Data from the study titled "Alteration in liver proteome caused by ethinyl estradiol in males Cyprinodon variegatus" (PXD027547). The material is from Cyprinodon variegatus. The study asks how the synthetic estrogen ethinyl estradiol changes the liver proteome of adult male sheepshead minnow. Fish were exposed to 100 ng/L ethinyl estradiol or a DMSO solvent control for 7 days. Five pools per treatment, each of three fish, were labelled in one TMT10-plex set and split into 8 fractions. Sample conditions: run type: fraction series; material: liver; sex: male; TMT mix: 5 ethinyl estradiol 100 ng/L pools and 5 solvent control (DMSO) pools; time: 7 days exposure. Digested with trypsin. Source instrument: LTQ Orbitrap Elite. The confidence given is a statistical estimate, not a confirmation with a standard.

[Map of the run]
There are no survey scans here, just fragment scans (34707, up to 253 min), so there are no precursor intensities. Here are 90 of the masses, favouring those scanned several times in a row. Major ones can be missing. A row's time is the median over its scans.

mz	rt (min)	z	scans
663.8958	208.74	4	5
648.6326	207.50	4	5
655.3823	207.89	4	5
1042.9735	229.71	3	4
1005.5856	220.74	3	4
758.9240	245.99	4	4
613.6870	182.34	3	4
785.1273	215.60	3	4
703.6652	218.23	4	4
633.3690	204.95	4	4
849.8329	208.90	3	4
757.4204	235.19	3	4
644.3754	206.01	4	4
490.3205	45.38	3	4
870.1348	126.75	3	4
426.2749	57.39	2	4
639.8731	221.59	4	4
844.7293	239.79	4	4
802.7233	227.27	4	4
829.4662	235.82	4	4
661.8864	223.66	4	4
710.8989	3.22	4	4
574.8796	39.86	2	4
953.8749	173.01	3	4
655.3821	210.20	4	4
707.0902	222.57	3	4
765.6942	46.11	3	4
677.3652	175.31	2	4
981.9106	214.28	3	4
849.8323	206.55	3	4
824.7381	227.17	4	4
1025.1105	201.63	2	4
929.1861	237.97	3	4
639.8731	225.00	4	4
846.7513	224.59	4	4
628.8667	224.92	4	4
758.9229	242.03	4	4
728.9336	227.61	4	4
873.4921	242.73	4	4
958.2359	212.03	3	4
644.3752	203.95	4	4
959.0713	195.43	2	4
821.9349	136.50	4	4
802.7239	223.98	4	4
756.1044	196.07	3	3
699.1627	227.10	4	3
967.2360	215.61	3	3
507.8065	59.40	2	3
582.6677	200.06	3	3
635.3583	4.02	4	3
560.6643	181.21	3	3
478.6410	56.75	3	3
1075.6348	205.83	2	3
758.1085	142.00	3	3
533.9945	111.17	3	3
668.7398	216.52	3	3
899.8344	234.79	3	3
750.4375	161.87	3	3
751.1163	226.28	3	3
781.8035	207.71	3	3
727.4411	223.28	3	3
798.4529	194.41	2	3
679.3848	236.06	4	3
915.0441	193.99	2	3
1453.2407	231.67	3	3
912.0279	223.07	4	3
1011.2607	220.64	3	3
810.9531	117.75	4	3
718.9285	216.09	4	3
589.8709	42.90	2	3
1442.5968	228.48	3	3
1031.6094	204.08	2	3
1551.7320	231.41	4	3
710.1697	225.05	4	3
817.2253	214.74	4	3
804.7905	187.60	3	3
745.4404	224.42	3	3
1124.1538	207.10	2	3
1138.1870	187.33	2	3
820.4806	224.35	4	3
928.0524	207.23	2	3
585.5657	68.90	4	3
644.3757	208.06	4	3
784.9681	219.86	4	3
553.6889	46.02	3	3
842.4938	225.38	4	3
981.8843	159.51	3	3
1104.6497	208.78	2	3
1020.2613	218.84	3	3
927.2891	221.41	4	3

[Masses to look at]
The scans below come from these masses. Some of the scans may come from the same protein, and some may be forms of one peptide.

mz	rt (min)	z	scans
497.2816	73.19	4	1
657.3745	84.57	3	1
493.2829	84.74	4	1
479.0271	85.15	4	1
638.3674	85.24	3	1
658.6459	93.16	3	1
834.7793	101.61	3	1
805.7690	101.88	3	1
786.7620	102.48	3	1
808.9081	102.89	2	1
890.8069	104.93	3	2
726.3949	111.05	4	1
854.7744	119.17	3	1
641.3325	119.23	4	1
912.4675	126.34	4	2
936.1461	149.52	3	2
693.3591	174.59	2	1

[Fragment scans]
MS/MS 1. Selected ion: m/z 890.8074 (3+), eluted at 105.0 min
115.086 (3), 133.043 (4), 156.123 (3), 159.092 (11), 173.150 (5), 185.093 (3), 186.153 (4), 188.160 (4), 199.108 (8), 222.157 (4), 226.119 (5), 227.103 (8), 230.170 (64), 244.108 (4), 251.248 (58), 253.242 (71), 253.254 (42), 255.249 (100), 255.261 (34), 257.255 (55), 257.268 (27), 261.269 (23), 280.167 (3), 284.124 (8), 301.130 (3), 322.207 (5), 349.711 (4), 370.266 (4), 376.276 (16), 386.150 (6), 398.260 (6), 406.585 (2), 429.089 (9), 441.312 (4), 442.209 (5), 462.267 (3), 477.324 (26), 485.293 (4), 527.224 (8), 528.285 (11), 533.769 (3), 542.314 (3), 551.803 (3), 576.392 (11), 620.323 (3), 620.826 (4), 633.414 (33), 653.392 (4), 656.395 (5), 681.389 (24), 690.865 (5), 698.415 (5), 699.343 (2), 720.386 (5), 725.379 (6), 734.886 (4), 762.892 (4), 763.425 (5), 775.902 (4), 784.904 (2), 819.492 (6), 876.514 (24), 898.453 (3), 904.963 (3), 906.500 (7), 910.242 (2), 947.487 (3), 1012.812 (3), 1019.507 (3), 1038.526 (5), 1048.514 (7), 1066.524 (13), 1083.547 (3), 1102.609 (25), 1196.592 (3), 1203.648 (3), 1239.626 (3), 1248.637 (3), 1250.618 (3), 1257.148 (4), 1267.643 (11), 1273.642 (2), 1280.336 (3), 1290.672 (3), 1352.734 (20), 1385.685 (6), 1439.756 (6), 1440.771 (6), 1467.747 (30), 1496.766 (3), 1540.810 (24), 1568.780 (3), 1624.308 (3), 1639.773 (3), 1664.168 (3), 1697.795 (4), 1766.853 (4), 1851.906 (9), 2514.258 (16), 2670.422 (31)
Possible identities:
1) [TMT6plex]-PASGRPQC[Carbamidomethyl]PSLSTPEGWGVTK[TMT6plex]: 99%
From: Betaine--homocysteine S-methyltransferase 1-like (A0A3Q2CU16)
What each peak is: imm. C(cam) = 133.043, imm. W = 159.092, intact tag = 230.170, PEG internal = 284.124, GWG internal = 301.130, b5^2 = 349.711, a2 = 370.266, y1 = 376.276, PQC[Carbamidomethyl] internal = 386.150, b2 = 398.260, b7^2 = 462.267, y2 = 477.324, b3 = 485.293, PEGWG internal = 527.224, b8-NH3^2 = 533.769, b4 = 542.314, y8^2 = 551.803, y3 = 576.392, y4 = 633.414, b5-NH3 = 681.389, b11^2 = 690.865, b5 = 698.415, b12-H2O^2 = 725.379, b13-H2O^2 = 775.902, b13^2 = 784.904, y5 = 819.492, y6 = 876.514, b7-NH3 = 906.500, b17^2 = 1019.507, b8-NH3 = 1066.524, b8 = 1083.547, y8 = 1102.609, y9 = 1203.648, b10-NH3 = 1250.618, b10 = 1267.643, a12 = 1439.756, a12 iso1 = 1440.771, b12 = 1467.747, b16 = 1851.906, prec = 2670.422

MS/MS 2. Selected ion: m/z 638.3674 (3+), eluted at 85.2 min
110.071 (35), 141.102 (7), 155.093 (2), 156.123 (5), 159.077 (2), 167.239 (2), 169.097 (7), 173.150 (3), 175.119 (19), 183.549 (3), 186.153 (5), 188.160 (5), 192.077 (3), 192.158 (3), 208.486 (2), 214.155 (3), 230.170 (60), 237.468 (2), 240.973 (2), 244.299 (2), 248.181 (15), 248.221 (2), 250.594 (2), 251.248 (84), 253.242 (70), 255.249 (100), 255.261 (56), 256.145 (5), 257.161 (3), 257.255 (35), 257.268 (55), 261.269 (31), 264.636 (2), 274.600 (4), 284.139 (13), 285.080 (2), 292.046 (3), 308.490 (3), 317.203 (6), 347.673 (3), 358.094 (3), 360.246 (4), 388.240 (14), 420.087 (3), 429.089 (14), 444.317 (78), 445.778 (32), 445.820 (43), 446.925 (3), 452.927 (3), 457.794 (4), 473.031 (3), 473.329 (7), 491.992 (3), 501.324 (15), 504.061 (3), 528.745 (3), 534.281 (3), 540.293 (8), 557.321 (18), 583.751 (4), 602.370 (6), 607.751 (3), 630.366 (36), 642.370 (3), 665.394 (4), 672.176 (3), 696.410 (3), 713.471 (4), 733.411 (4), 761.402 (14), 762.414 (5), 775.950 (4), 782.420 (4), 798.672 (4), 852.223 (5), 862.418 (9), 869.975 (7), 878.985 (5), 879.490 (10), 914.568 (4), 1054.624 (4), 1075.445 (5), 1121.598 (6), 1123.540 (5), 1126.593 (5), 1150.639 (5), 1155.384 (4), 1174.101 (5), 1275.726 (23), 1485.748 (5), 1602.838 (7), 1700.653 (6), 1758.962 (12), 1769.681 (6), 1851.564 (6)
Possible identities:
1) [TMT6plex]-SALEMHTK[TMT6plex]PWVR: 99%
From: Betaine--homocysteine S-methyltransferase 1-like (A0A3Q2CU16)
What each peak is: imm. H = 110.071, y1 = 175.119, intact tag = 230.170, y2-NH3 = 257.161, b1 = 317.203, a2 = 360.246, b2 = 388.240, y5^2 = 457.794, a3 = 473.329, b3 = 501.324, y4-NH3 = 540.293, y4 = 557.321, a4 = 602.370, b4 = 630.366, y8^2 = 642.370, a5 = 733.411, b5 = 761.402, b11^2 = 869.975, y5 = 914.568

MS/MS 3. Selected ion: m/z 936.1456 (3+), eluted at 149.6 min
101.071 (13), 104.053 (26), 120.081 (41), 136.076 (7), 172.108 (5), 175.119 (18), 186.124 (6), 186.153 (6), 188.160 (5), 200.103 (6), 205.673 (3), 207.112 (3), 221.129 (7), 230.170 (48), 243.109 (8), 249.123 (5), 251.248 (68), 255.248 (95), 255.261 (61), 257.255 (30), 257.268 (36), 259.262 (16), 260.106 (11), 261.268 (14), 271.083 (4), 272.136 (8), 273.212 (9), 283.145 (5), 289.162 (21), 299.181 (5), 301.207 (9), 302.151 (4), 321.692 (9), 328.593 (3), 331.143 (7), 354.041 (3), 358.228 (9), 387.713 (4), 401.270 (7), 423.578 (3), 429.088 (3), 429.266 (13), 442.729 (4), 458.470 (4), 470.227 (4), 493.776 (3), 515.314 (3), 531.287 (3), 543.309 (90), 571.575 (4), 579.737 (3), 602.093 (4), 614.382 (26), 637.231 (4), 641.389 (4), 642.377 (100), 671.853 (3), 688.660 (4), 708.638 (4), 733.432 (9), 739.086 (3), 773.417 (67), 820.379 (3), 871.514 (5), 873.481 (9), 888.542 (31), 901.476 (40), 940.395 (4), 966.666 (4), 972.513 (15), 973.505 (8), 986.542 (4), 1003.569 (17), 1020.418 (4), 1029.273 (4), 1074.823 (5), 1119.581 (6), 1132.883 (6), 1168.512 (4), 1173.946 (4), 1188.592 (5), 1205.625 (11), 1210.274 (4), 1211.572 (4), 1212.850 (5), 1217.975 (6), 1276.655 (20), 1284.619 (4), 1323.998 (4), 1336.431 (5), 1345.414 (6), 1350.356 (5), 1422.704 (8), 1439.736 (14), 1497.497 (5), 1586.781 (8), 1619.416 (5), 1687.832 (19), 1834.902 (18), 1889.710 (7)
Possible identities:
1) [TMT6plex]-AGANVMQAFTFYASDDK[TMT6plex]LENR: 99%
From: Betaine--homocysteine S-methyltransferase 1-like (A0A3Q2CU16)
What each peak is: imm. Q = 101.071, imm. M = 104.053, imm. F = 120.081, imm. Y = 136.076, QA-CO internal = 172.108, y1 = 175.119, QA internal = 200.103, FT-CO internal = 221.129, intact tag = 230.170, GAN internal = 243.109, FT internal = 249.123, MQ internal = 260.106, y2-NH3 = 272.136, a1 = 273.212, y2 = 289.162, b1 = 301.207, MQA internal = 331.143, b2 = 358.228, a3 = 401.270, b3 = 429.266, y6-NH3^2 = 493.776, a4 = 515.314, y4 = 531.287, b4 = 543.309, a5 = 614.382, b5 = 642.377, b6 = 773.417, y5-NH3 = 871.514, a7 = 873.481, y5 = 888.542, b7 = 901.476, b8 = 972.513, y6-NH3 = 986.542, y6 = 1003.569, b9 = 1119.581, y8-NH3 = 1188.592, y8 = 1205.625, y9 = 1276.655, y10-NH3 = 1422.704, y10 = 1439.736, y11 = 1586.781, y12 = 1687.832, y13 = 1834.902

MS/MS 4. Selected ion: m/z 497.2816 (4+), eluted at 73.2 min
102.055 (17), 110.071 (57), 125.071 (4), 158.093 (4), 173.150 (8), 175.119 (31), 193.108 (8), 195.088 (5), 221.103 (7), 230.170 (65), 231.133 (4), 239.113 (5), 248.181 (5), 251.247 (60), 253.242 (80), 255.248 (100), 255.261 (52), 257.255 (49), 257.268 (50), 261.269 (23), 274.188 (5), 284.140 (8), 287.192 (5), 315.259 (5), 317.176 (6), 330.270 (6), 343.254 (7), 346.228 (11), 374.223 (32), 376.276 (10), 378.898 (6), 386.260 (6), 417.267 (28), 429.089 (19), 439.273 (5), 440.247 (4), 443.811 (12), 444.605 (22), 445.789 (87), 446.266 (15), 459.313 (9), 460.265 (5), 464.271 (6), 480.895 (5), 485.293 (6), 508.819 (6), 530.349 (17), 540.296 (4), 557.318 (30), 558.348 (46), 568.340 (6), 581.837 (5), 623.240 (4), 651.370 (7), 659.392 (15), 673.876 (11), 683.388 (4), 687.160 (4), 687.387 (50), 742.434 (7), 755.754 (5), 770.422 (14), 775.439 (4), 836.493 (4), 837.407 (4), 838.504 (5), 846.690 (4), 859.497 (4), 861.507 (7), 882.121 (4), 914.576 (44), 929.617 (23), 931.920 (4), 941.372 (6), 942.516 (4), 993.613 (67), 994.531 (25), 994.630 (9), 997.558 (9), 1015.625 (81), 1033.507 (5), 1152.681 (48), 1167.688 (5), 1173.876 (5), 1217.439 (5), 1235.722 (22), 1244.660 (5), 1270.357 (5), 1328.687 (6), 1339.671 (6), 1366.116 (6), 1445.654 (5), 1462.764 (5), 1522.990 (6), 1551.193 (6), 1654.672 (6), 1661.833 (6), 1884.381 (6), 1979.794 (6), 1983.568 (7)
Relative to scan 2, this peptide measures about 73.02 Da heavier. The peaks in common include that scan's y1, y4 and y5.
Possible identities:
1) [TMT6plex]-GSALEM[Oxidation]HTK[TMT6plex]PWVR: 99%
From: Betaine--homocysteine S-methyltransferase 1-like (A0A3Q2CU16)
What each peak is: imm. E = 102.055, imm. H = 110.071, y1-NH3 = 158.093, y1 = 175.119, intact tag = 230.170, y2 = 274.188, b1 = 287.192, a2 = 346.228, b2 = 374.223, a3 = 417.267, y3 = 460.265, a4 = 530.349, y4-NH3 = 540.296, y4 = 557.318, b4 = 558.348, a5 = 659.392, b5 = 687.387, b6-CH4SO = 770.422, y5 = 914.576, y6 = 1015.625, y7 = 1152.681, y8-CH4SO = 1235.722

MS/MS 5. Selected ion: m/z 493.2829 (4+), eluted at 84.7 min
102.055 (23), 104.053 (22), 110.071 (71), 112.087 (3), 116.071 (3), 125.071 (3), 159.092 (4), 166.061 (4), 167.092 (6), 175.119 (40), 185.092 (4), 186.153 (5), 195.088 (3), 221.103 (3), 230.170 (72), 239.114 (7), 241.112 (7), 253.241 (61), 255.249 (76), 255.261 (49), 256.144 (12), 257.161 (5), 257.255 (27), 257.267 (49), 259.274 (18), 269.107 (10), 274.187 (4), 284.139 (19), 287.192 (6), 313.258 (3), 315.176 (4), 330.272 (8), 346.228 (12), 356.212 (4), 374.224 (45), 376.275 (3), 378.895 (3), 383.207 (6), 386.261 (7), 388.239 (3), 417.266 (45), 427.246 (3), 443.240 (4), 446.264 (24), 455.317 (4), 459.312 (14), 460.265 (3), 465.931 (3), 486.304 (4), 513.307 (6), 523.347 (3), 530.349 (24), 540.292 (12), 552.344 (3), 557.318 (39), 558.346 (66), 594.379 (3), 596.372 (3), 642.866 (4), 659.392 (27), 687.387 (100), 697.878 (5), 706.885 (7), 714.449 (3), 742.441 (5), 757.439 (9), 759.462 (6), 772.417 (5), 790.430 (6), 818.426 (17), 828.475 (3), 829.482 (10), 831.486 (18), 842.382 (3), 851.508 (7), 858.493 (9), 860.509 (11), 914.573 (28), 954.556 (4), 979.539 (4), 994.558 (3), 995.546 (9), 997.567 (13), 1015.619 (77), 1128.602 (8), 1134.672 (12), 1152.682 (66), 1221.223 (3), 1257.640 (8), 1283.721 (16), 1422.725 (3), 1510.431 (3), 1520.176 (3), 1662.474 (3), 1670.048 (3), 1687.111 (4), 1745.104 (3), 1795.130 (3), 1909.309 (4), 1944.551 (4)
Relative to scan 4, this peptide measures about 15.99 Da lighter. The peaks in common include scan 4's b5, y1, y2, y3, y4, y5, y6 and y7.
Possible identities:
1) [TMT6plex]-GSALEMHTK[TMT6plex]PWVR: 99%
From: Betaine--homocysteine S-methyltransferase 1-like (A0A3Q2CU16)
What each peak is: imm. E = 102.055, imm. M = 104.053, imm. H = 110.071, imm. R-NH3 = 112.087, imm. W = 159.092, y1 = 175.119, HT-H2O internal = 221.103, intact tag = 230.170, HT internal = 239.114, MH-CO internal = 241.112, PW-CO internal = 256.144, y2-NH3 = 257.161, MH internal = 269.107, y2 = 274.187, PW internal = 284.139, b1 = 287.192, a2 = 346.228, b2-H2O = 356.212, b2 = 374.224, PWV internal = 383.207, a3 = 417.266, b3-H2O = 427.246, y3-NH3 = 443.240, K[TMT6plex]P internal = 455.317, TK[TMT6plex] internal = 459.312, y3 = 460.265, a4 = 530.349, y4-NH3 = 540.292, y4 = 557.318, b4 = 558.346, HTK[TMT6plex] internal = 596.372, a5 = 659.392, b5 = 687.387, y9-H2O^2 = 697.878, y9^2 = 706.885, TK[TMT6plex]PW internal = 742.441, y11-NH3^2 = 790.430, b6 = 818.426, y5 = 914.573, y6 = 1015.619, y7-H2O = 1134.672, y7 = 1152.682, y8 = 1283.721

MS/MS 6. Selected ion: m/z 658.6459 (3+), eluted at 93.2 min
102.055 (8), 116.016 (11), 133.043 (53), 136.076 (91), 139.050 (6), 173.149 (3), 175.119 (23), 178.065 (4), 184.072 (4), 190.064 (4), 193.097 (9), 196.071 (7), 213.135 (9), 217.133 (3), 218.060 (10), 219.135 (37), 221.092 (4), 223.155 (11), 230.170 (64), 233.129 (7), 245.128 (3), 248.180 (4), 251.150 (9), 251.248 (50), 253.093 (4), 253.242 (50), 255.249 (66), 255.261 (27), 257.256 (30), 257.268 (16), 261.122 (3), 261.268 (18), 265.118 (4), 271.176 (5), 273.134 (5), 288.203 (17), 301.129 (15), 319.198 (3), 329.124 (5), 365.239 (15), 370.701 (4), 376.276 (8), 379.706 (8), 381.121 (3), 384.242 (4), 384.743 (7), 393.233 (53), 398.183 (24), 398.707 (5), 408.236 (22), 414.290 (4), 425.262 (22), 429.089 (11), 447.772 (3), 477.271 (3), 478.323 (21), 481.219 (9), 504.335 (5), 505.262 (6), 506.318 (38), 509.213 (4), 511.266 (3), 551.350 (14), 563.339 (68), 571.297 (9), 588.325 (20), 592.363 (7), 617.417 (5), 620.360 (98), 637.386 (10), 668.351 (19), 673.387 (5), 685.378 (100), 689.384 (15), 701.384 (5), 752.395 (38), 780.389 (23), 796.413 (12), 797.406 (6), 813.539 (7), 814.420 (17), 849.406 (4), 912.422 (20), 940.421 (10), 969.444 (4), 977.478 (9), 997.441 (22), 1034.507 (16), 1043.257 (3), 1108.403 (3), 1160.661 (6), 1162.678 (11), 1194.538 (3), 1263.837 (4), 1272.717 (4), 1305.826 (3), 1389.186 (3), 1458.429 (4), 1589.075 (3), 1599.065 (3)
Possible identities:
1) [TMT6plex]-YIGGC[Carbamidomethyl]C[Carbamidomethyl]GYEPYHIR: 99%
From: Betaine--homocysteine S-methyltransferase 1-like (A0A3Q2CU16)
What each peak is: imm. E = 102.055, imm. C(cam) = 133.043, imm. Y = 136.076, y1 = 175.119, GC[Carbamidomethyl]-CO internal = 190.064, GY-CO internal = 193.097, y3^2 = 213.135, GC[Carbamidomethyl] internal = 218.060, GY internal = 221.092, HI-CO internal = 223.155, intact tag = 230.170, PY-CO internal = 233.129, HI internal = 251.150, PY internal = 261.122, y2-NH3 = 271.176, YH-CO internal = 273.134, y2 = 288.203, YH internal = 301.129, a1 = 365.239, C[Carbamidomethyl]GY internal = 381.121, b1 = 393.233, PYH internal = 398.183, y6-H2O^2 = 398.707, y3-NH3 = 408.236, y3 = 425.262, a2 = 478.323, b2 = 506.318, PYHI internal = 511.266, b3 = 563.339, y4-NH3 = 571.297, y4 = 588.325, a4 = 592.363, b4 = 620.360, y5-NH3 = 668.351, y5 = 685.378, a5 = 752.395, b5 = 780.389, y6-H2O = 796.413, y6 = 814.420, a6 = 912.422, b6 = 940.421, a7 = 969.444, y7 = 977.478, b7 = 997.441, y8 = 1034.507, y9 = 1194.538
Further peaks fit a co-eluting peptide: [TMT6plex]-MGSPVLQK[TMT6plex] (2+, m/z 659.40): y1 = 376.276, y2 = 504.335, b3 = 505.262, y3 = 617.417, b5 = 701.384, y5 = 813.539

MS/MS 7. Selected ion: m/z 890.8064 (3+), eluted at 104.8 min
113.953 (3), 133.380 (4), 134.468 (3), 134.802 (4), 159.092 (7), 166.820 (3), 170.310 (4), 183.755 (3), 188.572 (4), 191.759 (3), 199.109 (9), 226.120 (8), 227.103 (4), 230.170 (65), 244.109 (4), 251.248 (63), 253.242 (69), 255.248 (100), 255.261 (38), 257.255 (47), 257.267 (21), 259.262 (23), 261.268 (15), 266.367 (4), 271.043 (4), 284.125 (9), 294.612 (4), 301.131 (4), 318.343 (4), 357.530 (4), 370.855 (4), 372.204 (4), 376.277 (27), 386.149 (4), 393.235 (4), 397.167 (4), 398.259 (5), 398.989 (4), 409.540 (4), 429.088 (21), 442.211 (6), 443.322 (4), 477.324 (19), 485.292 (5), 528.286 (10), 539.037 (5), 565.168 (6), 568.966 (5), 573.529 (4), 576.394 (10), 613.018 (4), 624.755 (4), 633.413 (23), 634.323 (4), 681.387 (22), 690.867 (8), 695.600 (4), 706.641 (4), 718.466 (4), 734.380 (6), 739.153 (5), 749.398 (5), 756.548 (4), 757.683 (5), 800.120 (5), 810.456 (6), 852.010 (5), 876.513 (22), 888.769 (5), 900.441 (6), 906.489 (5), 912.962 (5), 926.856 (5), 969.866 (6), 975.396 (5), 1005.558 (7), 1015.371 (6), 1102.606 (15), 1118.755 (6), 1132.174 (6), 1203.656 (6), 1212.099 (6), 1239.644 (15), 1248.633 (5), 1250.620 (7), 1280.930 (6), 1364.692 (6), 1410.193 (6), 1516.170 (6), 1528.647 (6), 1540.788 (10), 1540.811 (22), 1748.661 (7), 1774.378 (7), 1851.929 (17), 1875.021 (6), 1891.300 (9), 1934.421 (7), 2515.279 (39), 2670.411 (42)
The same precursor as scan 1 and at about the same time. The peaks in common include that scan's b16, y1, y2, y3, y4, y6, y8 and y9.
Possible identities:
1) [TMT6plex]-PASGRPQC[Carbamidomethyl]PSLSTPEGWGVTK[TMT6plex]: 99%
From: Betaine--homocysteine S-methyltransferase 1-like (A0A3Q2CU16)
What each peak is: imm. W = 159.092, intact tag = 230.170, y1 = 376.277, b2 = 398.259, y2 = 477.324, b3 = 485.292, y3 = 576.394, y4 = 633.413, b10^2 = 634.323, b5-NH3 = 681.387, b11^2 = 690.867, b12^2 = 734.380, y6 = 876.513, y7 = 1005.558, y8 = 1102.606, y9 = 1203.656, b10-NH3 = 1250.620, b16 = 1851.929, prec = 2670.411

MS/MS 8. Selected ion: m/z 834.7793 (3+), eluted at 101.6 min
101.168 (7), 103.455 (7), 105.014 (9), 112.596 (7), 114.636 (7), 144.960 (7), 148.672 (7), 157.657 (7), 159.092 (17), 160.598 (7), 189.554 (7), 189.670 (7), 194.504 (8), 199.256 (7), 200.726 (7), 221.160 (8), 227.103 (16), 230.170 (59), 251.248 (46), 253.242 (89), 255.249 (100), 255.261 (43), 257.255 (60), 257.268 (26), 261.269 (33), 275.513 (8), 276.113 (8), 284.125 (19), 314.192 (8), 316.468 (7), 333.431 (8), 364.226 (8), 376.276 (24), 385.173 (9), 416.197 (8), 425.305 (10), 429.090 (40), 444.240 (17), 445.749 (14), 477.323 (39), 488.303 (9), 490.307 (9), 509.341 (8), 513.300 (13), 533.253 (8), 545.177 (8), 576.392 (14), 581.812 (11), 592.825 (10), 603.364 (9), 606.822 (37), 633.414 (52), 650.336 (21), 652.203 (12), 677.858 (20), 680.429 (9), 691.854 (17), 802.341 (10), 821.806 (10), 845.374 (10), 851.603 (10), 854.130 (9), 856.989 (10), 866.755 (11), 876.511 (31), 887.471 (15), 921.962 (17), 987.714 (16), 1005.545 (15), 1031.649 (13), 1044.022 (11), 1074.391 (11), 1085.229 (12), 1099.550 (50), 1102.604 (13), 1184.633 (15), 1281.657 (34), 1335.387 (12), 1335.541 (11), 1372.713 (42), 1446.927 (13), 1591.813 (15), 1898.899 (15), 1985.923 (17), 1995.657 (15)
Against scan 7, this peptide measures about 168.08 Da lighter. Recurring here: that scan's y1, y2, y3, y4, y6 and y8. Shifted by that mass, divided by the ion's charge: scan 7's b11^2 to 606.822 (b9^2 here), b12^2 to 650.336 (b10^2 here).
Possible identities:
1) [TMT6plex]-SGRPQC[Carbamidomethyl]PSLSTPEGWGVTK[TMT6plex]: 99%
From: Betaine--homocysteine S-methyltransferase 1-like (A0A3Q2CU16)
What each peak is: imm. W = 159.092, intact tag = 230.170, PEG internal = 284.125, b4^2 = 314.192, y1 = 376.276, TPEG internal = 385.173, y2 = 477.323, b3-NH3 = 513.300, y3 = 576.392, b9^2 = 606.822, y4 = 633.414, b10^2 = 650.336, b11-H2O^2 = 691.854, y6 = 876.511, b8 = 1099.550, y8 = 1102.604, b10-H2O = 1281.657

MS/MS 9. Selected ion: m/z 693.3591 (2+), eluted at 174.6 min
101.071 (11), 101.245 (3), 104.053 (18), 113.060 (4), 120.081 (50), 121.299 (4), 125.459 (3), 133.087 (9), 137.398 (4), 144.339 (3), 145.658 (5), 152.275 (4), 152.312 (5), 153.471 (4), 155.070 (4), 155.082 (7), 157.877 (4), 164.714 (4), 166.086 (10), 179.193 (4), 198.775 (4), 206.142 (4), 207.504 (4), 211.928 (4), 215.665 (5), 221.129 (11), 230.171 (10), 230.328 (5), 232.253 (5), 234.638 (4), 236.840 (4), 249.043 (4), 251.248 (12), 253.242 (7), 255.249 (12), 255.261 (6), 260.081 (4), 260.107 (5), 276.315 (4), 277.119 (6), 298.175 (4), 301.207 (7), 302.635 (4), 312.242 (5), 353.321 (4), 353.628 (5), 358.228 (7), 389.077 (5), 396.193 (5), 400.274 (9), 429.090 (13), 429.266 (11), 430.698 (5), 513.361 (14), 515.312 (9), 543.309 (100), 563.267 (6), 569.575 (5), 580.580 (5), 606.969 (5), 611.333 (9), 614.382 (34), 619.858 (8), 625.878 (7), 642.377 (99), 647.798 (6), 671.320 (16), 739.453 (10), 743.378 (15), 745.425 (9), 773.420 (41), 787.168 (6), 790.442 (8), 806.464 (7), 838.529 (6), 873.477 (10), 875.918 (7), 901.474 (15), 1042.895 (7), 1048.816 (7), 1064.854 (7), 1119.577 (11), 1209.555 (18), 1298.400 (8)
Relative to scan 3, the neutral mass is about 1420.71 Da lighter. Shared peaks include that scan's b1, b2, b3, b4, b5, b6, b7 and b9.
Possible identities:
1) [TMT6plex]-AGANVMQAFTF: 99%
From: Betaine--homocysteine S-methyltransferase 1-like (A0A3Q2CU16)
What each peak is: imm. Q = 101.071, imm. M = 104.053, imm. F = 120.081, y1 = 166.086, intact tag = 230.171, MQ internal = 260.107, b1 = 301.207, b2 = 358.228, y3-H2O = 396.193, b3 = 429.266, a4 = 515.312, b4 = 543.309, a5 = 614.382, b5 = 642.377, a6 = 745.425, b6 = 773.420, a7 = 873.477, b7 = 901.474, b9 = 1119.577

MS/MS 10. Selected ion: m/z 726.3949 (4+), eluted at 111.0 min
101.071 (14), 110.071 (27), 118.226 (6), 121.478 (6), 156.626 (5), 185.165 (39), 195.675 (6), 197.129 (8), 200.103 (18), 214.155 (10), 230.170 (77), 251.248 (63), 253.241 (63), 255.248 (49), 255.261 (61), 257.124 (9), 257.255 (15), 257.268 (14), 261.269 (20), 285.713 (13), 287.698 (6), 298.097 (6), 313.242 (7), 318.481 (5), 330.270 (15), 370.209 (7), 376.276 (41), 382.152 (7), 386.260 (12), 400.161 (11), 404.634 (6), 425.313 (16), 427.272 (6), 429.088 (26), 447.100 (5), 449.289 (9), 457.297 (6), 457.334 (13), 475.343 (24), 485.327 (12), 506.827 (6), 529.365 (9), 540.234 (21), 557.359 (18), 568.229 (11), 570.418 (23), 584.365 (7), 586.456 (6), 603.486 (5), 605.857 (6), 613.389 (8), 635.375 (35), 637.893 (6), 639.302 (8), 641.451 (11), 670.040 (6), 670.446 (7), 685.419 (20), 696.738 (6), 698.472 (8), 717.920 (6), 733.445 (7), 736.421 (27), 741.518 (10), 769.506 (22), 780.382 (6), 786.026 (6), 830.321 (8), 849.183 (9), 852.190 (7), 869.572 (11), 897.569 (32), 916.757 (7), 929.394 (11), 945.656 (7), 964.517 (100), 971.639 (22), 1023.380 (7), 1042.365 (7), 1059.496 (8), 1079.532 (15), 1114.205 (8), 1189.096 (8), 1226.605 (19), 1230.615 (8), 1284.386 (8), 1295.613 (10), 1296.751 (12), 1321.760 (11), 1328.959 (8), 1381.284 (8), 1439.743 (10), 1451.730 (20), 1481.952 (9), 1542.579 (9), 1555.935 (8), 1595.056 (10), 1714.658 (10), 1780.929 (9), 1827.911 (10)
Possible identities:
1) LVK[TMT6plex]AGAQIVGVNC[Carbamidomethyl]HFDPMTC[Carbamidomethyl]VK[TMT6plex]: 99%
From: Betaine--homocysteine S-methyltransferase 1-like (A0A3Q2CU16)
What each peak is: imm. Q = 101.071, imm. H = 110.071, a2 = 185.165, AGA internal = 200.103, intact tag = 230.170, GAQ internal = 257.124, b3^2 = 285.713, GAQI internal = 370.209, y1 = 376.276, HFD internal = 400.161, b7^2 = 449.289, y2-H2O = 457.334, y2 = 475.343, K[TMT6plex]AGA internal = 557.359, b3 = 570.418, y3 = 635.375, b4 = 641.451, b5 = 698.472, y4 = 736.421, a6 = 741.518, b6 = 769.506, a7 = 869.572, b7 = 897.569, y6 = 964.517, y7 = 1079.532, y8 = 1226.605

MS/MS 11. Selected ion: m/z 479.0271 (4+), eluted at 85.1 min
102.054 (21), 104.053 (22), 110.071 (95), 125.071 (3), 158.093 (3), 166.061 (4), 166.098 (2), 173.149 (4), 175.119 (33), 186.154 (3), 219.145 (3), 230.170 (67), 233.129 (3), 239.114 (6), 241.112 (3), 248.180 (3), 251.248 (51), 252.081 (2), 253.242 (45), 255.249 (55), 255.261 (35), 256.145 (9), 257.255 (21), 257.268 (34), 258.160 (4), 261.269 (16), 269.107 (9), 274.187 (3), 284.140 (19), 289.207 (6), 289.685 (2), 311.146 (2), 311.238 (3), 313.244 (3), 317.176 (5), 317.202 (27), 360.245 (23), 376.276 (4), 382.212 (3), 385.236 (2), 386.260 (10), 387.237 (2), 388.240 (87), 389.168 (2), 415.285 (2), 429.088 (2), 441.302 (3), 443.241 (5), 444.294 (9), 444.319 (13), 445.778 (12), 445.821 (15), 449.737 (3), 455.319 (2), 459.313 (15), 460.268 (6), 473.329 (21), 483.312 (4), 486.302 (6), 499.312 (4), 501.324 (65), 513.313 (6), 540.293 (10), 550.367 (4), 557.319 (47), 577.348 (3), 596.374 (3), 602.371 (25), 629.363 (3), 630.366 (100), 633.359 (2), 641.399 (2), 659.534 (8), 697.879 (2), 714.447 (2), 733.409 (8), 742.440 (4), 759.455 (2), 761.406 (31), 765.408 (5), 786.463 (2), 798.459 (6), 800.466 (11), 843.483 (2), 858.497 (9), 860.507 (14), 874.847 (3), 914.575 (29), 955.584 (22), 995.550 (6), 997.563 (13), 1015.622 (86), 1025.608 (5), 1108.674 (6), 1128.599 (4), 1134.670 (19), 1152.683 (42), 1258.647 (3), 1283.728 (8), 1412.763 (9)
The same neutral mass as scan 2, at another charge and at about the same time. The peaks in common include scan 2's b1, b2, b3, b4, b5, y1, y4 and y5.
Possible identities:
1) [TMT6plex]-SALEMHTK[TMT6plex]PWVR: 99%
From: Betaine--homocysteine S-methyltransferase 1-like (A0A3Q2CU16)
What each peak is: imm. E = 102.054, imm. M = 104.053, imm. H = 110.071, y1-NH3 = 158.093, y1 = 175.119, intact tag = 230.170, HT internal = 239.114, MH-CO internal = 241.112, PW-CO internal = 256.145, MH internal = 269.107, y2 = 274.187, PW internal = 284.140, a1 = 289.207, b1 = 317.202, a2 = 360.245, b2 = 388.240, TK[TMT6plex]-H2O internal = 441.302, y3-NH3 = 443.241, b6^2 = 449.737, K[TMT6plex]P internal = 455.319, TK[TMT6plex] internal = 459.313, y3 = 460.268, a3 = 473.329, b3-H2O = 483.312, y6-H2O^2 = 499.312, b3 = 501.324, y4-NH3 = 540.293, y4 = 557.319, HTK[TMT6plex] internal = 596.374, a4 = 602.371, b4 = 630.366, y8-H2O^2 = 633.359, K[TMT6plex]PW internal = 641.399, y9-H2O^2 = 697.879, a5 = 733.409, TK[TMT6plex]PW internal = 742.440, b5 = 761.406, y5 = 914.575, y6 = 1015.622, y7-H2O = 1134.670, y7 = 1152.683, y8 = 1283.728, y9 = 1412.763

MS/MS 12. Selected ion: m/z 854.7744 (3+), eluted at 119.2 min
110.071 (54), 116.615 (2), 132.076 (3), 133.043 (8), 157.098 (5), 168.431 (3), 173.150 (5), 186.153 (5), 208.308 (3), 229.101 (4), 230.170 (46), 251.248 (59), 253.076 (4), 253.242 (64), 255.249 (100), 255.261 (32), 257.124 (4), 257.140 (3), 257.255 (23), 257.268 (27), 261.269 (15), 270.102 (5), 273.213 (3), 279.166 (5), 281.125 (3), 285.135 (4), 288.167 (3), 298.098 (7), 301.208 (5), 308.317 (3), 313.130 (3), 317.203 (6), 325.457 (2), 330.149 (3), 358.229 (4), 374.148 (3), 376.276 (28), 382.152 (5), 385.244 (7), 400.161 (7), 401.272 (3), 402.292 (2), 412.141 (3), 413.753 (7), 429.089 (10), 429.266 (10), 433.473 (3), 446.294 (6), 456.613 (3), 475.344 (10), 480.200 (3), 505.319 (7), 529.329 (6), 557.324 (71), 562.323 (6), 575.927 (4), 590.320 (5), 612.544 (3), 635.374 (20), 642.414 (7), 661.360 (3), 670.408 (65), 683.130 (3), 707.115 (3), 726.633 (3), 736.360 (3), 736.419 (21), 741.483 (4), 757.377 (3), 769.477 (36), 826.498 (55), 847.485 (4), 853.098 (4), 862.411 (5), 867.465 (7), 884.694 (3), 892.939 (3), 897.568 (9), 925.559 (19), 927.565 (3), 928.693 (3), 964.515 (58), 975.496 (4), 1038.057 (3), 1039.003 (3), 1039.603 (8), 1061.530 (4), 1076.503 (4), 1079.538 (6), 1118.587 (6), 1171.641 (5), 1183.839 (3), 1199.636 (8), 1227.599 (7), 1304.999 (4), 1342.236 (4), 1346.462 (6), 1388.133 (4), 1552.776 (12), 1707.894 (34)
Relative to scan 10, the neutral mass is about 340.25 Da lighter. Shared peaks include that scan's y1, y2, y3, y4, y6 and y7. Moved by the same mass: that scan's b4 to 301.208 (b1 here), b5 to 358.229 (b2 here), b6 to 429.266 (b3 here), b7 to 557.324 (b4 here).
Possible identities:
1) [TMT6plex]-AGAQIVGVNC[Carbamidomethyl]HFDPMTC[Carbamidomethyl]VK[TMT6plex]: 99%
From: Betaine--homocysteine S-methyltransferase 1-like (A0A3Q2CU16)
What each peak is: imm. H = 110.071, imm. C(cam) = 133.043, VG internal = 157.098, PM internal = 229.101, intact tag = 230.170, GAQ internal = 257.124, HF-CO internal = 257.140, C[Carbamidomethyl]H-CO internal = 270.102, a1 = 273.213, HF internal = 285.135, C[Carbamidomethyl]H internal = 298.098, b1 = 301.208, PMT internal = 330.149, b2 = 358.229, VNC[Carbamidomethyl] internal = 374.148, y1 = 376.276, HFD internal = 400.161, a3 = 401.272, NC[Carbamidomethyl]H internal = 412.141, b3 = 429.266, y2 = 475.344, a4 = 529.329, b4 = 557.324, y3 = 635.374, a5 = 642.414, b5 = 670.408, y4 = 736.419, a6 = 741.483, b6 = 769.477, b7 = 826.498, y5 = 867.465, a8 = 897.568, b8 = 925.559, y6 = 964.515, b9 = 1039.603, y7-H2O = 1061.530, y7 = 1079.538, a10 = 1171.641, b10 = 1199.636

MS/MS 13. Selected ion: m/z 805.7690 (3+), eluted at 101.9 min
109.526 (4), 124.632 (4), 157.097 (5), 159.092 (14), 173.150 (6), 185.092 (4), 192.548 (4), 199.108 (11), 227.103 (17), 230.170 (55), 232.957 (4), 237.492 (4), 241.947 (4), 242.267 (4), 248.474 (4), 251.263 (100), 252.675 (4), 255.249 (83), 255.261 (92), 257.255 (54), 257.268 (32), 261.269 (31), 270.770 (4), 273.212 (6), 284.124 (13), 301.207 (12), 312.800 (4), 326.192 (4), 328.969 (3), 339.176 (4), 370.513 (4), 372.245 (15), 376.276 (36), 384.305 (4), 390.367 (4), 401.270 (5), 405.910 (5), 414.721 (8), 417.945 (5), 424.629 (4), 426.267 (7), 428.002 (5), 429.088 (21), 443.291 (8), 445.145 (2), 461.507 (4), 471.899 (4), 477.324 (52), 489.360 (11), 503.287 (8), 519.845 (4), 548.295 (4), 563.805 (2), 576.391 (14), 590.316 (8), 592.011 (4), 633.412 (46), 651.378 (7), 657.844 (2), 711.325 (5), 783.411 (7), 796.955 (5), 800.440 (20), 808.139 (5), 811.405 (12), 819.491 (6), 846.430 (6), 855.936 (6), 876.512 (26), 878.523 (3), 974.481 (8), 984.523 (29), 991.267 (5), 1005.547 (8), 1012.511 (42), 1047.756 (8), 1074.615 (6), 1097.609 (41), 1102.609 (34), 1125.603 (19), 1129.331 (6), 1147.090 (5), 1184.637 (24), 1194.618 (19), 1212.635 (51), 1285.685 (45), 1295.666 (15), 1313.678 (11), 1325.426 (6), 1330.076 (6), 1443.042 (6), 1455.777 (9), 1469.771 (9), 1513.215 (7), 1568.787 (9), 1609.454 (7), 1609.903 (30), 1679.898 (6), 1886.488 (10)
Relative to scan 8, this peptide measures about 87.03 Da lighter. Shared peaks include scan 8's y1, y2, y3, y4, y6 and y8. Moved by the same mass: that scan's b8 to 1012.511 (b7 here).
Possible identities:
1) [TMT6plex]-GRPQC[Carbamidomethyl]PSLSTPEGWGVTK[TMT6plex]: 99%
From: Betaine--homocysteine S-methyltransferase 1-like (A0A3Q2CU16)
What each peak is: imm. W = 159.092, intact tag = 230.170, PEG internal = 284.124, b4-NH3^2 = 326.192, y1 = 376.276, b5^2 = 414.721, b2-NH3 = 426.267, b2 = 443.291, y2 = 477.324, y7^2 = 503.287, y3 = 576.391, y4 = 633.412, b4-NH3 = 651.378, b5-NH3 = 811.405, y5 = 819.491, y6 = 876.512, a7 = 984.523, y7 = 1005.547, b7 = 1012.511, a8 = 1097.609, y8 = 1102.609, b8 = 1125.603, a9 = 1184.637, b9-H2O = 1194.618, b9 = 1212.635, a10 = 1285.685, b10-H2O = 1295.666, b10 = 1313.678

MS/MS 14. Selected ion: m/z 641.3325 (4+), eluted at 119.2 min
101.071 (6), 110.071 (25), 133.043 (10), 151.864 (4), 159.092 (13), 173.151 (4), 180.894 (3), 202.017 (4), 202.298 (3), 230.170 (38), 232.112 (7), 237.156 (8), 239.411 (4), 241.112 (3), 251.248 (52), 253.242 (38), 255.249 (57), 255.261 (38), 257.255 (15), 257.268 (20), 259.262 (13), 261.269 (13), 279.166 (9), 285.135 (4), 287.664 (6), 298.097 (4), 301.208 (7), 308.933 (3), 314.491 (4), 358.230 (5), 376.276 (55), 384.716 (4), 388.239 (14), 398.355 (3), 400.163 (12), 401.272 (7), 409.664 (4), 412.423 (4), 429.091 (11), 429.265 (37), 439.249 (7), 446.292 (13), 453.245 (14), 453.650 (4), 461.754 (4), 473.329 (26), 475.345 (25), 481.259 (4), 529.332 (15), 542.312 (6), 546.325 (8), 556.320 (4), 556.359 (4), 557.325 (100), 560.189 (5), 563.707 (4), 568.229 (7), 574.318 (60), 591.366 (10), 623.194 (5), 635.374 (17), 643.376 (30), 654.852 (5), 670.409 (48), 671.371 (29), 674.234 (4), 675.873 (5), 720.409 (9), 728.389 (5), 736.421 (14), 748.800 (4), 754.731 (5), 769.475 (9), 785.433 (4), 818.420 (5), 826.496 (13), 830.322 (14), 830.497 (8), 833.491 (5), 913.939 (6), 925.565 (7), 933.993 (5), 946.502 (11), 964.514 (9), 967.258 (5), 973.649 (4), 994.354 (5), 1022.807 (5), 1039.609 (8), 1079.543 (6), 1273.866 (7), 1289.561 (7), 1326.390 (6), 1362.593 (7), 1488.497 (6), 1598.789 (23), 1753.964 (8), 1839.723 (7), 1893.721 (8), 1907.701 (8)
The same neutral mass as scan 12, in a different charge state and at about the same time. Recurring here: scan 12's b8, b9, y1, y2, y3, y4, y6 and y7.
Possible identities:
1) [TMT6plex]-AGAQIVGVNC[Carbamidomethyl]HFDPMTC[Carbamidomethyl]VK[TMT6plex]: 99%
From: Betaine--homocysteine S-methyltransferase 1-like (A0A3Q2CU16)
What each peak is: imm. Q = 101.071, imm. H = 110.071, imm. C(cam) = 133.043, intact tag = 230.170, b1 = 301.208, b2 = 358.230, y1 = 376.276, HFD internal = 400.163, a3 = 401.272, b3 = 429.265, y2 = 475.345, a4 = 529.332, b4 = 557.325, C[Carbamidomethyl]HFD internal = 560.189, y3 = 635.374, b5 = 670.409, y4 = 736.421, b6 = 769.475, b7 = 826.496, b15^2 = 913.939, b8 = 925.565, y6-H2O = 946.502, y6 = 964.514, b9 = 1039.609, y7 = 1079.543, b13 = 1598.789
Further peaks fit a co-eluting peptide: [TMT6plex]-ASWPPHWLENTK[TMT6plex] (3+, m/z 642.02): b2 = 388.239, b3 = 574.318, y3 = 591.366, b4 = 671.371, y4 = 720.409, y5 = 833.491

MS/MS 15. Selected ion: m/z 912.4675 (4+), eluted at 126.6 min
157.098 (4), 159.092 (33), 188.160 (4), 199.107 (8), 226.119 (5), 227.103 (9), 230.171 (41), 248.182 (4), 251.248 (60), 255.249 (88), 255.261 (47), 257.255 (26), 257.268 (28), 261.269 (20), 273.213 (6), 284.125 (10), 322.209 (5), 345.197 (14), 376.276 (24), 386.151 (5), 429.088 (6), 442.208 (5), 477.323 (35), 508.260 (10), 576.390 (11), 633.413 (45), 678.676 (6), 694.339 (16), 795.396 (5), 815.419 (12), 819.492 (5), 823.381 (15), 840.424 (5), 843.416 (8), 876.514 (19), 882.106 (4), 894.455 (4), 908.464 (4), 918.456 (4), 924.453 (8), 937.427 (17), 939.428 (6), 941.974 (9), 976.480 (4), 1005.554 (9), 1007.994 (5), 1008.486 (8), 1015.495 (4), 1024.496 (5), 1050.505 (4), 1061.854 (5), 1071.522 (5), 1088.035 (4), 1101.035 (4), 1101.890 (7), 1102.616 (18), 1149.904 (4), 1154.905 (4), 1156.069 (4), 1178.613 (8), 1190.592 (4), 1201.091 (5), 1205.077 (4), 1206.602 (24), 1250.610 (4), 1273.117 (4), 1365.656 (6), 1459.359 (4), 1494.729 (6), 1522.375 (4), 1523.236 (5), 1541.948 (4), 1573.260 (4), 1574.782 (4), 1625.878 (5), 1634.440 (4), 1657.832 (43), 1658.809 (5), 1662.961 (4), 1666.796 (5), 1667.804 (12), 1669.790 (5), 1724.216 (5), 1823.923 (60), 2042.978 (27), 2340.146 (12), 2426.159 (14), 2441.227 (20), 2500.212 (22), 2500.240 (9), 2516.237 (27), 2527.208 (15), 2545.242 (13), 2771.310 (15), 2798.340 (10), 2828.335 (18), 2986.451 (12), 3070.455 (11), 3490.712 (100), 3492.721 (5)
Compared with scan 1, the neutral mass is about 976.44 Da heavier. The peaks in common include scan 1's y1, y2, y3, y4, y5, y6 and y8. Shifted by that mass, divided by the ion's charge: scan 1's b13^2 to 1273.117 (b20^2 here), b16 to 2828.335 (b23 here).
Possible identities:
1) [TMT6plex]-DYWENIRPASGRPQC[Carbamidomethyl]PSLSTPEGWGVTK[TMT6plex]: 99%
From: Betaine--homocysteine S-methyltransferase 1-like (A0A3Q2CU16)
What each peak is: imm. W = 159.092, intact tag = 230.171, PEG internal = 284.125, b1 = 345.197, y1 = 376.276, PQC[Carbamidomethyl] internal = 386.151, y2 = 477.323, b2 = 508.260, y3 = 576.390, y4 = 633.413, b3 = 694.339, y5 = 819.492, b4 = 823.381, y6 = 876.514, b22^3 = 924.453, b5 = 937.427, b14-NH3^2 = 941.974, y7 = 1005.554, b25^3 = 1024.496, b6 = 1050.505, y8 = 1102.616, a7 = 1178.613, b7 = 1206.602, b20^2 = 1273.117, b12-NH3 = 1657.832, prec^2 = 1823.923, b15-NH3 = 2042.978, b18-NH3 = 2340.146, y21 = 2441.227, b20-H2O = 2527.208, b20 = 2545.242, b23 = 2828.335

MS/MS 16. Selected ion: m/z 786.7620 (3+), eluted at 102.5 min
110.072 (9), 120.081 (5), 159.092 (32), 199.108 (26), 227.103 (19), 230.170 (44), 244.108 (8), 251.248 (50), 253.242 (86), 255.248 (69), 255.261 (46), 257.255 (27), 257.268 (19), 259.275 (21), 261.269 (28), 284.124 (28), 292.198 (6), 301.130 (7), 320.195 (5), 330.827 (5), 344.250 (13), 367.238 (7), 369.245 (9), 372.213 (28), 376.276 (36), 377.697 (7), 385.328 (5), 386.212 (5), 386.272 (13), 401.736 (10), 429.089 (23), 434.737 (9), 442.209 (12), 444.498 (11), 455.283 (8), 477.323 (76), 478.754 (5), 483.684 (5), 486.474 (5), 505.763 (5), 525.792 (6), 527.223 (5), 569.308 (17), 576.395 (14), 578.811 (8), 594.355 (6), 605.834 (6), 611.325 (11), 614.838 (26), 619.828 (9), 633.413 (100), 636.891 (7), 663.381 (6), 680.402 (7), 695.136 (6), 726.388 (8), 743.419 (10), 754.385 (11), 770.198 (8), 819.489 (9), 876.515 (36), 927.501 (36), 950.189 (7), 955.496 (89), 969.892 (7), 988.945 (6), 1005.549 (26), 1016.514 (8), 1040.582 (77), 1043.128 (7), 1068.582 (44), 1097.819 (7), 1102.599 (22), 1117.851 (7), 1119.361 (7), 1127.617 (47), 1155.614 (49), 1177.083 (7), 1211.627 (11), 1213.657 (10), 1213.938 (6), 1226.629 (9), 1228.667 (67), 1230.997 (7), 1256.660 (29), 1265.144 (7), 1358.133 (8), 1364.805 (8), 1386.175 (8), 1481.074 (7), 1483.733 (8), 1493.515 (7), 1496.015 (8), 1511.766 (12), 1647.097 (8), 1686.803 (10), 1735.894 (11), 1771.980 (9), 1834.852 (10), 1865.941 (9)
Against scan 13, the neutral mass is about 57.02 Da lighter. Recurring here: scan 13's y1, y2, y3, y4, y5, y6, y7 and y8. Moved by the same mass, divided by the ion's charge: that scan's b2 to 386.272 (b1 here), b5^2 to 386.212 (b4^2 here), b7 to 955.496 (b6 here), b8 to 1068.582 (b7 here), b9 to 1155.614 (b8 here).
Possible identities:
1) [TMT6plex]-RPQC[Carbamidomethyl]PSLSTPEGWGVTK[TMT6plex]: 99%
From: Betaine--homocysteine S-methyltransferase 1-like (A0A3Q2CU16)
What each peak is: imm. W = 159.092, intact tag = 230.170, PEG internal = 284.124, GWG internal = 301.130, y1 = 376.276, b4-NH3^2 = 377.697, b4^2 = 386.212, b1 = 386.272, y5-NH3^2 = 401.736, b5^2 = 434.737, y2 = 477.323, b7-H2O^2 = 525.792, PEGWG internal = 527.223, b8-H2O^2 = 569.308, y3 = 576.395, b3-NH3 = 594.355, b9-H2O^2 = 619.828, y4 = 633.413, b4-NH3 = 754.385, y5 = 819.489, y6 = 876.515, a6 = 927.501, b6 = 955.496, y7 = 1005.549, a7 = 1040.582, b7 = 1068.582, y8 = 1102.599, a8 = 1127.617, b8 = 1155.614, a9 = 1228.667, b9 = 1256.660

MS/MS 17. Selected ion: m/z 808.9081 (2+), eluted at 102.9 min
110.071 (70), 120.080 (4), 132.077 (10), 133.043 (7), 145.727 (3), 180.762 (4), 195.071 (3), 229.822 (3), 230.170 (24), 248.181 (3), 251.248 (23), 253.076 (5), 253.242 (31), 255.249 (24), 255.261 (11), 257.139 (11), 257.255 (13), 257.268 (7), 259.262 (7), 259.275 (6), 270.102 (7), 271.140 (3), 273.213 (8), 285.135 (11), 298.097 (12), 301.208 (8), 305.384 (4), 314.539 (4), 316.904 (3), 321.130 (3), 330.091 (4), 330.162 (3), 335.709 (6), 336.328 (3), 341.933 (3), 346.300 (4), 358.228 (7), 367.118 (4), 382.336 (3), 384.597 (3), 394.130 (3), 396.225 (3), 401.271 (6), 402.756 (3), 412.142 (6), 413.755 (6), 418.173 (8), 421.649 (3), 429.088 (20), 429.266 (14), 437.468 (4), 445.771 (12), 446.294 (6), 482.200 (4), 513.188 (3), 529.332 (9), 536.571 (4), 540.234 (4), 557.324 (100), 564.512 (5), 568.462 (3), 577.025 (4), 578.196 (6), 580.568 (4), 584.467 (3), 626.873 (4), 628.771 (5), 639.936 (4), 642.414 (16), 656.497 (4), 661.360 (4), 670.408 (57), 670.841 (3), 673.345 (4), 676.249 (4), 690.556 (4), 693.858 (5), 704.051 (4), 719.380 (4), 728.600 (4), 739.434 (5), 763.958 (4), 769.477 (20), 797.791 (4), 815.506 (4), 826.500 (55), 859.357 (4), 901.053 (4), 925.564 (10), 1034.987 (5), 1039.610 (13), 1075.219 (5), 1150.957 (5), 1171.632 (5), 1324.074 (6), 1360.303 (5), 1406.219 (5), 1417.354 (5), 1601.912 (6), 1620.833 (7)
Against scan 14, the neutral mass is about 945.50 Da lighter. Shared peaks include that scan's b2, b3, b4, b5, b6, b7, b8 and b9.
Possible identities:
1) [TMT6plex]-AGAQIVGVNC[Carbamidomethyl]HFD: 99%
From: Betaine--homocysteine S-methyltransferase 1-like (A0A3Q2CU16)
What each peak is: imm. H = 110.071, imm. F = 120.080, imm. C(cam) = 133.043, intact tag = 230.170, HF-CO internal = 257.139, C[Carbamidomethyl]H-CO internal = 270.102, GVN internal = 271.140, a1 = 273.213, HF internal = 285.135, C[Carbamidomethyl]H internal = 298.097, b1 = 301.208, b2 = 358.228, a3 = 401.271, NC[Carbamidomethyl]H internal = 412.142, y3 = 418.173, b3 = 429.266, a4 = 529.332, b4 = 557.324, a5 = 642.414, b5 = 670.408, b6 = 769.477, b7 = 826.500, b8 = 925.564, b9 = 1039.610

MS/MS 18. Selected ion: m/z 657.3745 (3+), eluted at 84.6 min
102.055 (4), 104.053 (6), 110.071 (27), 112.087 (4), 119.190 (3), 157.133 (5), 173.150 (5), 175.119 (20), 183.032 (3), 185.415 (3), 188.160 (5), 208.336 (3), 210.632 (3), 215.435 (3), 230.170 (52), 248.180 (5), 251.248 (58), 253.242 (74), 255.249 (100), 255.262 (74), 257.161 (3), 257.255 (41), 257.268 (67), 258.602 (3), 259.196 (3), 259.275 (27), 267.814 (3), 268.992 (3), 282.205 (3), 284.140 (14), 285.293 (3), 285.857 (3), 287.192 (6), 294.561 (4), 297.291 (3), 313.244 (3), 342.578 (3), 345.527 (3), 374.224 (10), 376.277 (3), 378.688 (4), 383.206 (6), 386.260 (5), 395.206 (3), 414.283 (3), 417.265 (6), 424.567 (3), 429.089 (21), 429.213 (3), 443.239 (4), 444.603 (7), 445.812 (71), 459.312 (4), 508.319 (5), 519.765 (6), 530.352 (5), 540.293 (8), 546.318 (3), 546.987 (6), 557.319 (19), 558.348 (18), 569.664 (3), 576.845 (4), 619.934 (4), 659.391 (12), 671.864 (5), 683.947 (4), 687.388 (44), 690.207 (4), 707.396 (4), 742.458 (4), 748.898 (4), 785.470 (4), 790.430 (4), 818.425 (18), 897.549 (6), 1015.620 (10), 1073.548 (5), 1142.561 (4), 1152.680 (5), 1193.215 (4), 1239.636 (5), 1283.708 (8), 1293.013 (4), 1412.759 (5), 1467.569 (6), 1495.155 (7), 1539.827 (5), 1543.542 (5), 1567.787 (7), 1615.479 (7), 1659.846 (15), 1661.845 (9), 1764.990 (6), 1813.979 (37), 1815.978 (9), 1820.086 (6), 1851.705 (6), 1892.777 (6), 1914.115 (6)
The same neutral mass as scan 5, at another charge and at about the same time. Recurring here: that scan's b4, b5, b6, y1, y4, y6, y7 and y8.
Possible identities:
1) [TMT6plex]-GSALEMHTK[TMT6plex]PWVR: 99%
From: Betaine--homocysteine S-methyltransferase 1-like (A0A3Q2CU16)
What each peak is: imm. E = 102.055, imm. M = 104.053, imm. H = 110.071, imm. R-NH3 = 112.087, y1 = 175.119, intact tag = 230.170, y2-NH3 = 257.161, a1 = 259.196, b1 = 287.192, b2 = 374.224, PWV internal = 383.206, a3 = 417.265, y3-NH3 = 443.239, y6^2 = 508.319, b8-H2O^2 = 519.765, a4 = 530.352, y4-NH3 = 540.293, y4 = 557.319, b4 = 558.348, y7^2 = 576.845, a5 = 659.391, b5 = 687.388, b9^2 = 707.396, y11-NH3^2 = 790.430, b6 = 818.425, y5-NH3 = 897.549, y6 = 1015.620, y7 = 1152.680, y8 = 1283.708, y9 = 1412.759

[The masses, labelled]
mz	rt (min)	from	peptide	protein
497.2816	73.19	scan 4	[TMT6plex]-GSALEM[Oxidation]HTK[TMT6plex]PWVR	Betaine--homocysteine S-methyltransferase 1-like (A0A3Q2CU16)
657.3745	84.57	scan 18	[TMT6plex]-GSALEMHTK[TMT6plex]PWVR	Betaine--homocysteine S-methyltransferase 1-like (A0A3Q2CU16)
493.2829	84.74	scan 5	[TMT6plex]-GSALEMHTK[TMT6plex]PWVR	Betaine--homocysteine S-methyltransferase 1-like (A0A3Q2CU16)
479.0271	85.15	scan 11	[TMT6plex]-SALEMHTK[TMT6plex]PWVR	Betaine--homocysteine S-methyltransferase 1-like (A0A3Q2CU16)
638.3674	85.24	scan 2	[TMT6plex]-SALEMHTK[TMT6plex]PWVR	Betaine--homocysteine S-methyltransferase 1-like (A0A3Q2CU16)
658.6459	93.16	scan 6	[TMT6plex]-YIGGC[Carbamidomethyl]C[Carbamidomethyl]GYEPYHIR	Betaine--homocysteine S-methyltransferase 1-like (A0A3Q2CU16)
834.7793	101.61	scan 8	[TMT6plex]-SGRPQC[Carbamidomethyl]PSLSTPEGWGVTK[TMT6plex]	Betaine--homocysteine S-methyltransferase 1-like (A0A3Q2CU16)
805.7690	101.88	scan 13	[TMT6plex]-GRPQC[Carbamidomethyl]PSLSTPEGWGVTK[TMT6plex]	Betaine--homocysteine S-methyltransferase 1-like (A0A3Q2CU16)
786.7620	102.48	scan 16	[TMT6plex]-RPQC[Carbamidomethyl]PSLSTPEGWGVTK[TMT6plex]	Betaine--homocysteine S-methyltransferase 1-like (A0A3Q2CU16)
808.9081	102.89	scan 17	[TMT6plex]-AGAQIVGVNC[Carbamidomethyl]HFD	Betaine--homocysteine S-methyltransferase 1-like (A0A3Q2CU16)
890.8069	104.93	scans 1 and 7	[TMT6plex]-PASGRPQC[Carbamidomethyl]PSLSTPEGWGVTK[TMT6plex]	Betaine--homocysteine S-methyltransferase 1-like (A0A3Q2CU16)
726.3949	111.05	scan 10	LVK[TMT6plex]AGAQIVGVNC[Carbamidomethyl]HFDPMTC[Carbamidomethyl]VK[TMT6plex]	Betaine--homocysteine S-methyltransferase 1-like (A0A3Q2CU16)
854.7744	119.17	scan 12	[TMT6plex]-AGAQIVGVNC[Carbamidomethyl]HFDPMTC[Carbamidomethyl]VK[TMT6plex]	Betaine--homocysteine S-methyltransferase 1-like (A0A3Q2CU16)
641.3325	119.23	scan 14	[TMT6plex]-AGAQIVGVNC[Carbamidomethyl]HFDPMTC[Carbamidomethyl]VK[TMT6plex]	Betaine--homocysteine S-methyltransferase 1-like (A0A3Q2CU16)
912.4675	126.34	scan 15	[TMT6plex]-DYWENIRPASGRPQC[Carbamidomethyl]PSLSTPEGWGVTK[TMT6plex]	Betaine--homocysteine S-methyltransferase 1-like (A0A3Q2CU16)
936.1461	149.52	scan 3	[TMT6plex]-AGANVMQAFTFYASDDK[TMT6plex]LENR	Betaine--homocysteine S-methyltransferase 1-like (A0A3Q2CU16)
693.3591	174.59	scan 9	[TMT6plex]-AGANVMQAFTF	Betaine--homocysteine S-methyltransferase 1-like (A0A3Q2CU16)

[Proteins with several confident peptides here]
- Scans 1, 2, 3, 4, 5, 6, 7, 8, 9, 10, 11, 12, 13, 14, 15, 16, 17 and 18: 13 peptides of Betaine--homocysteine S-methyltransferase 1-like (A0A3Q2CU16). These scans cover residues 61-81, 195-216, 285-298, 322-334 and 340-367 of its 398 residues.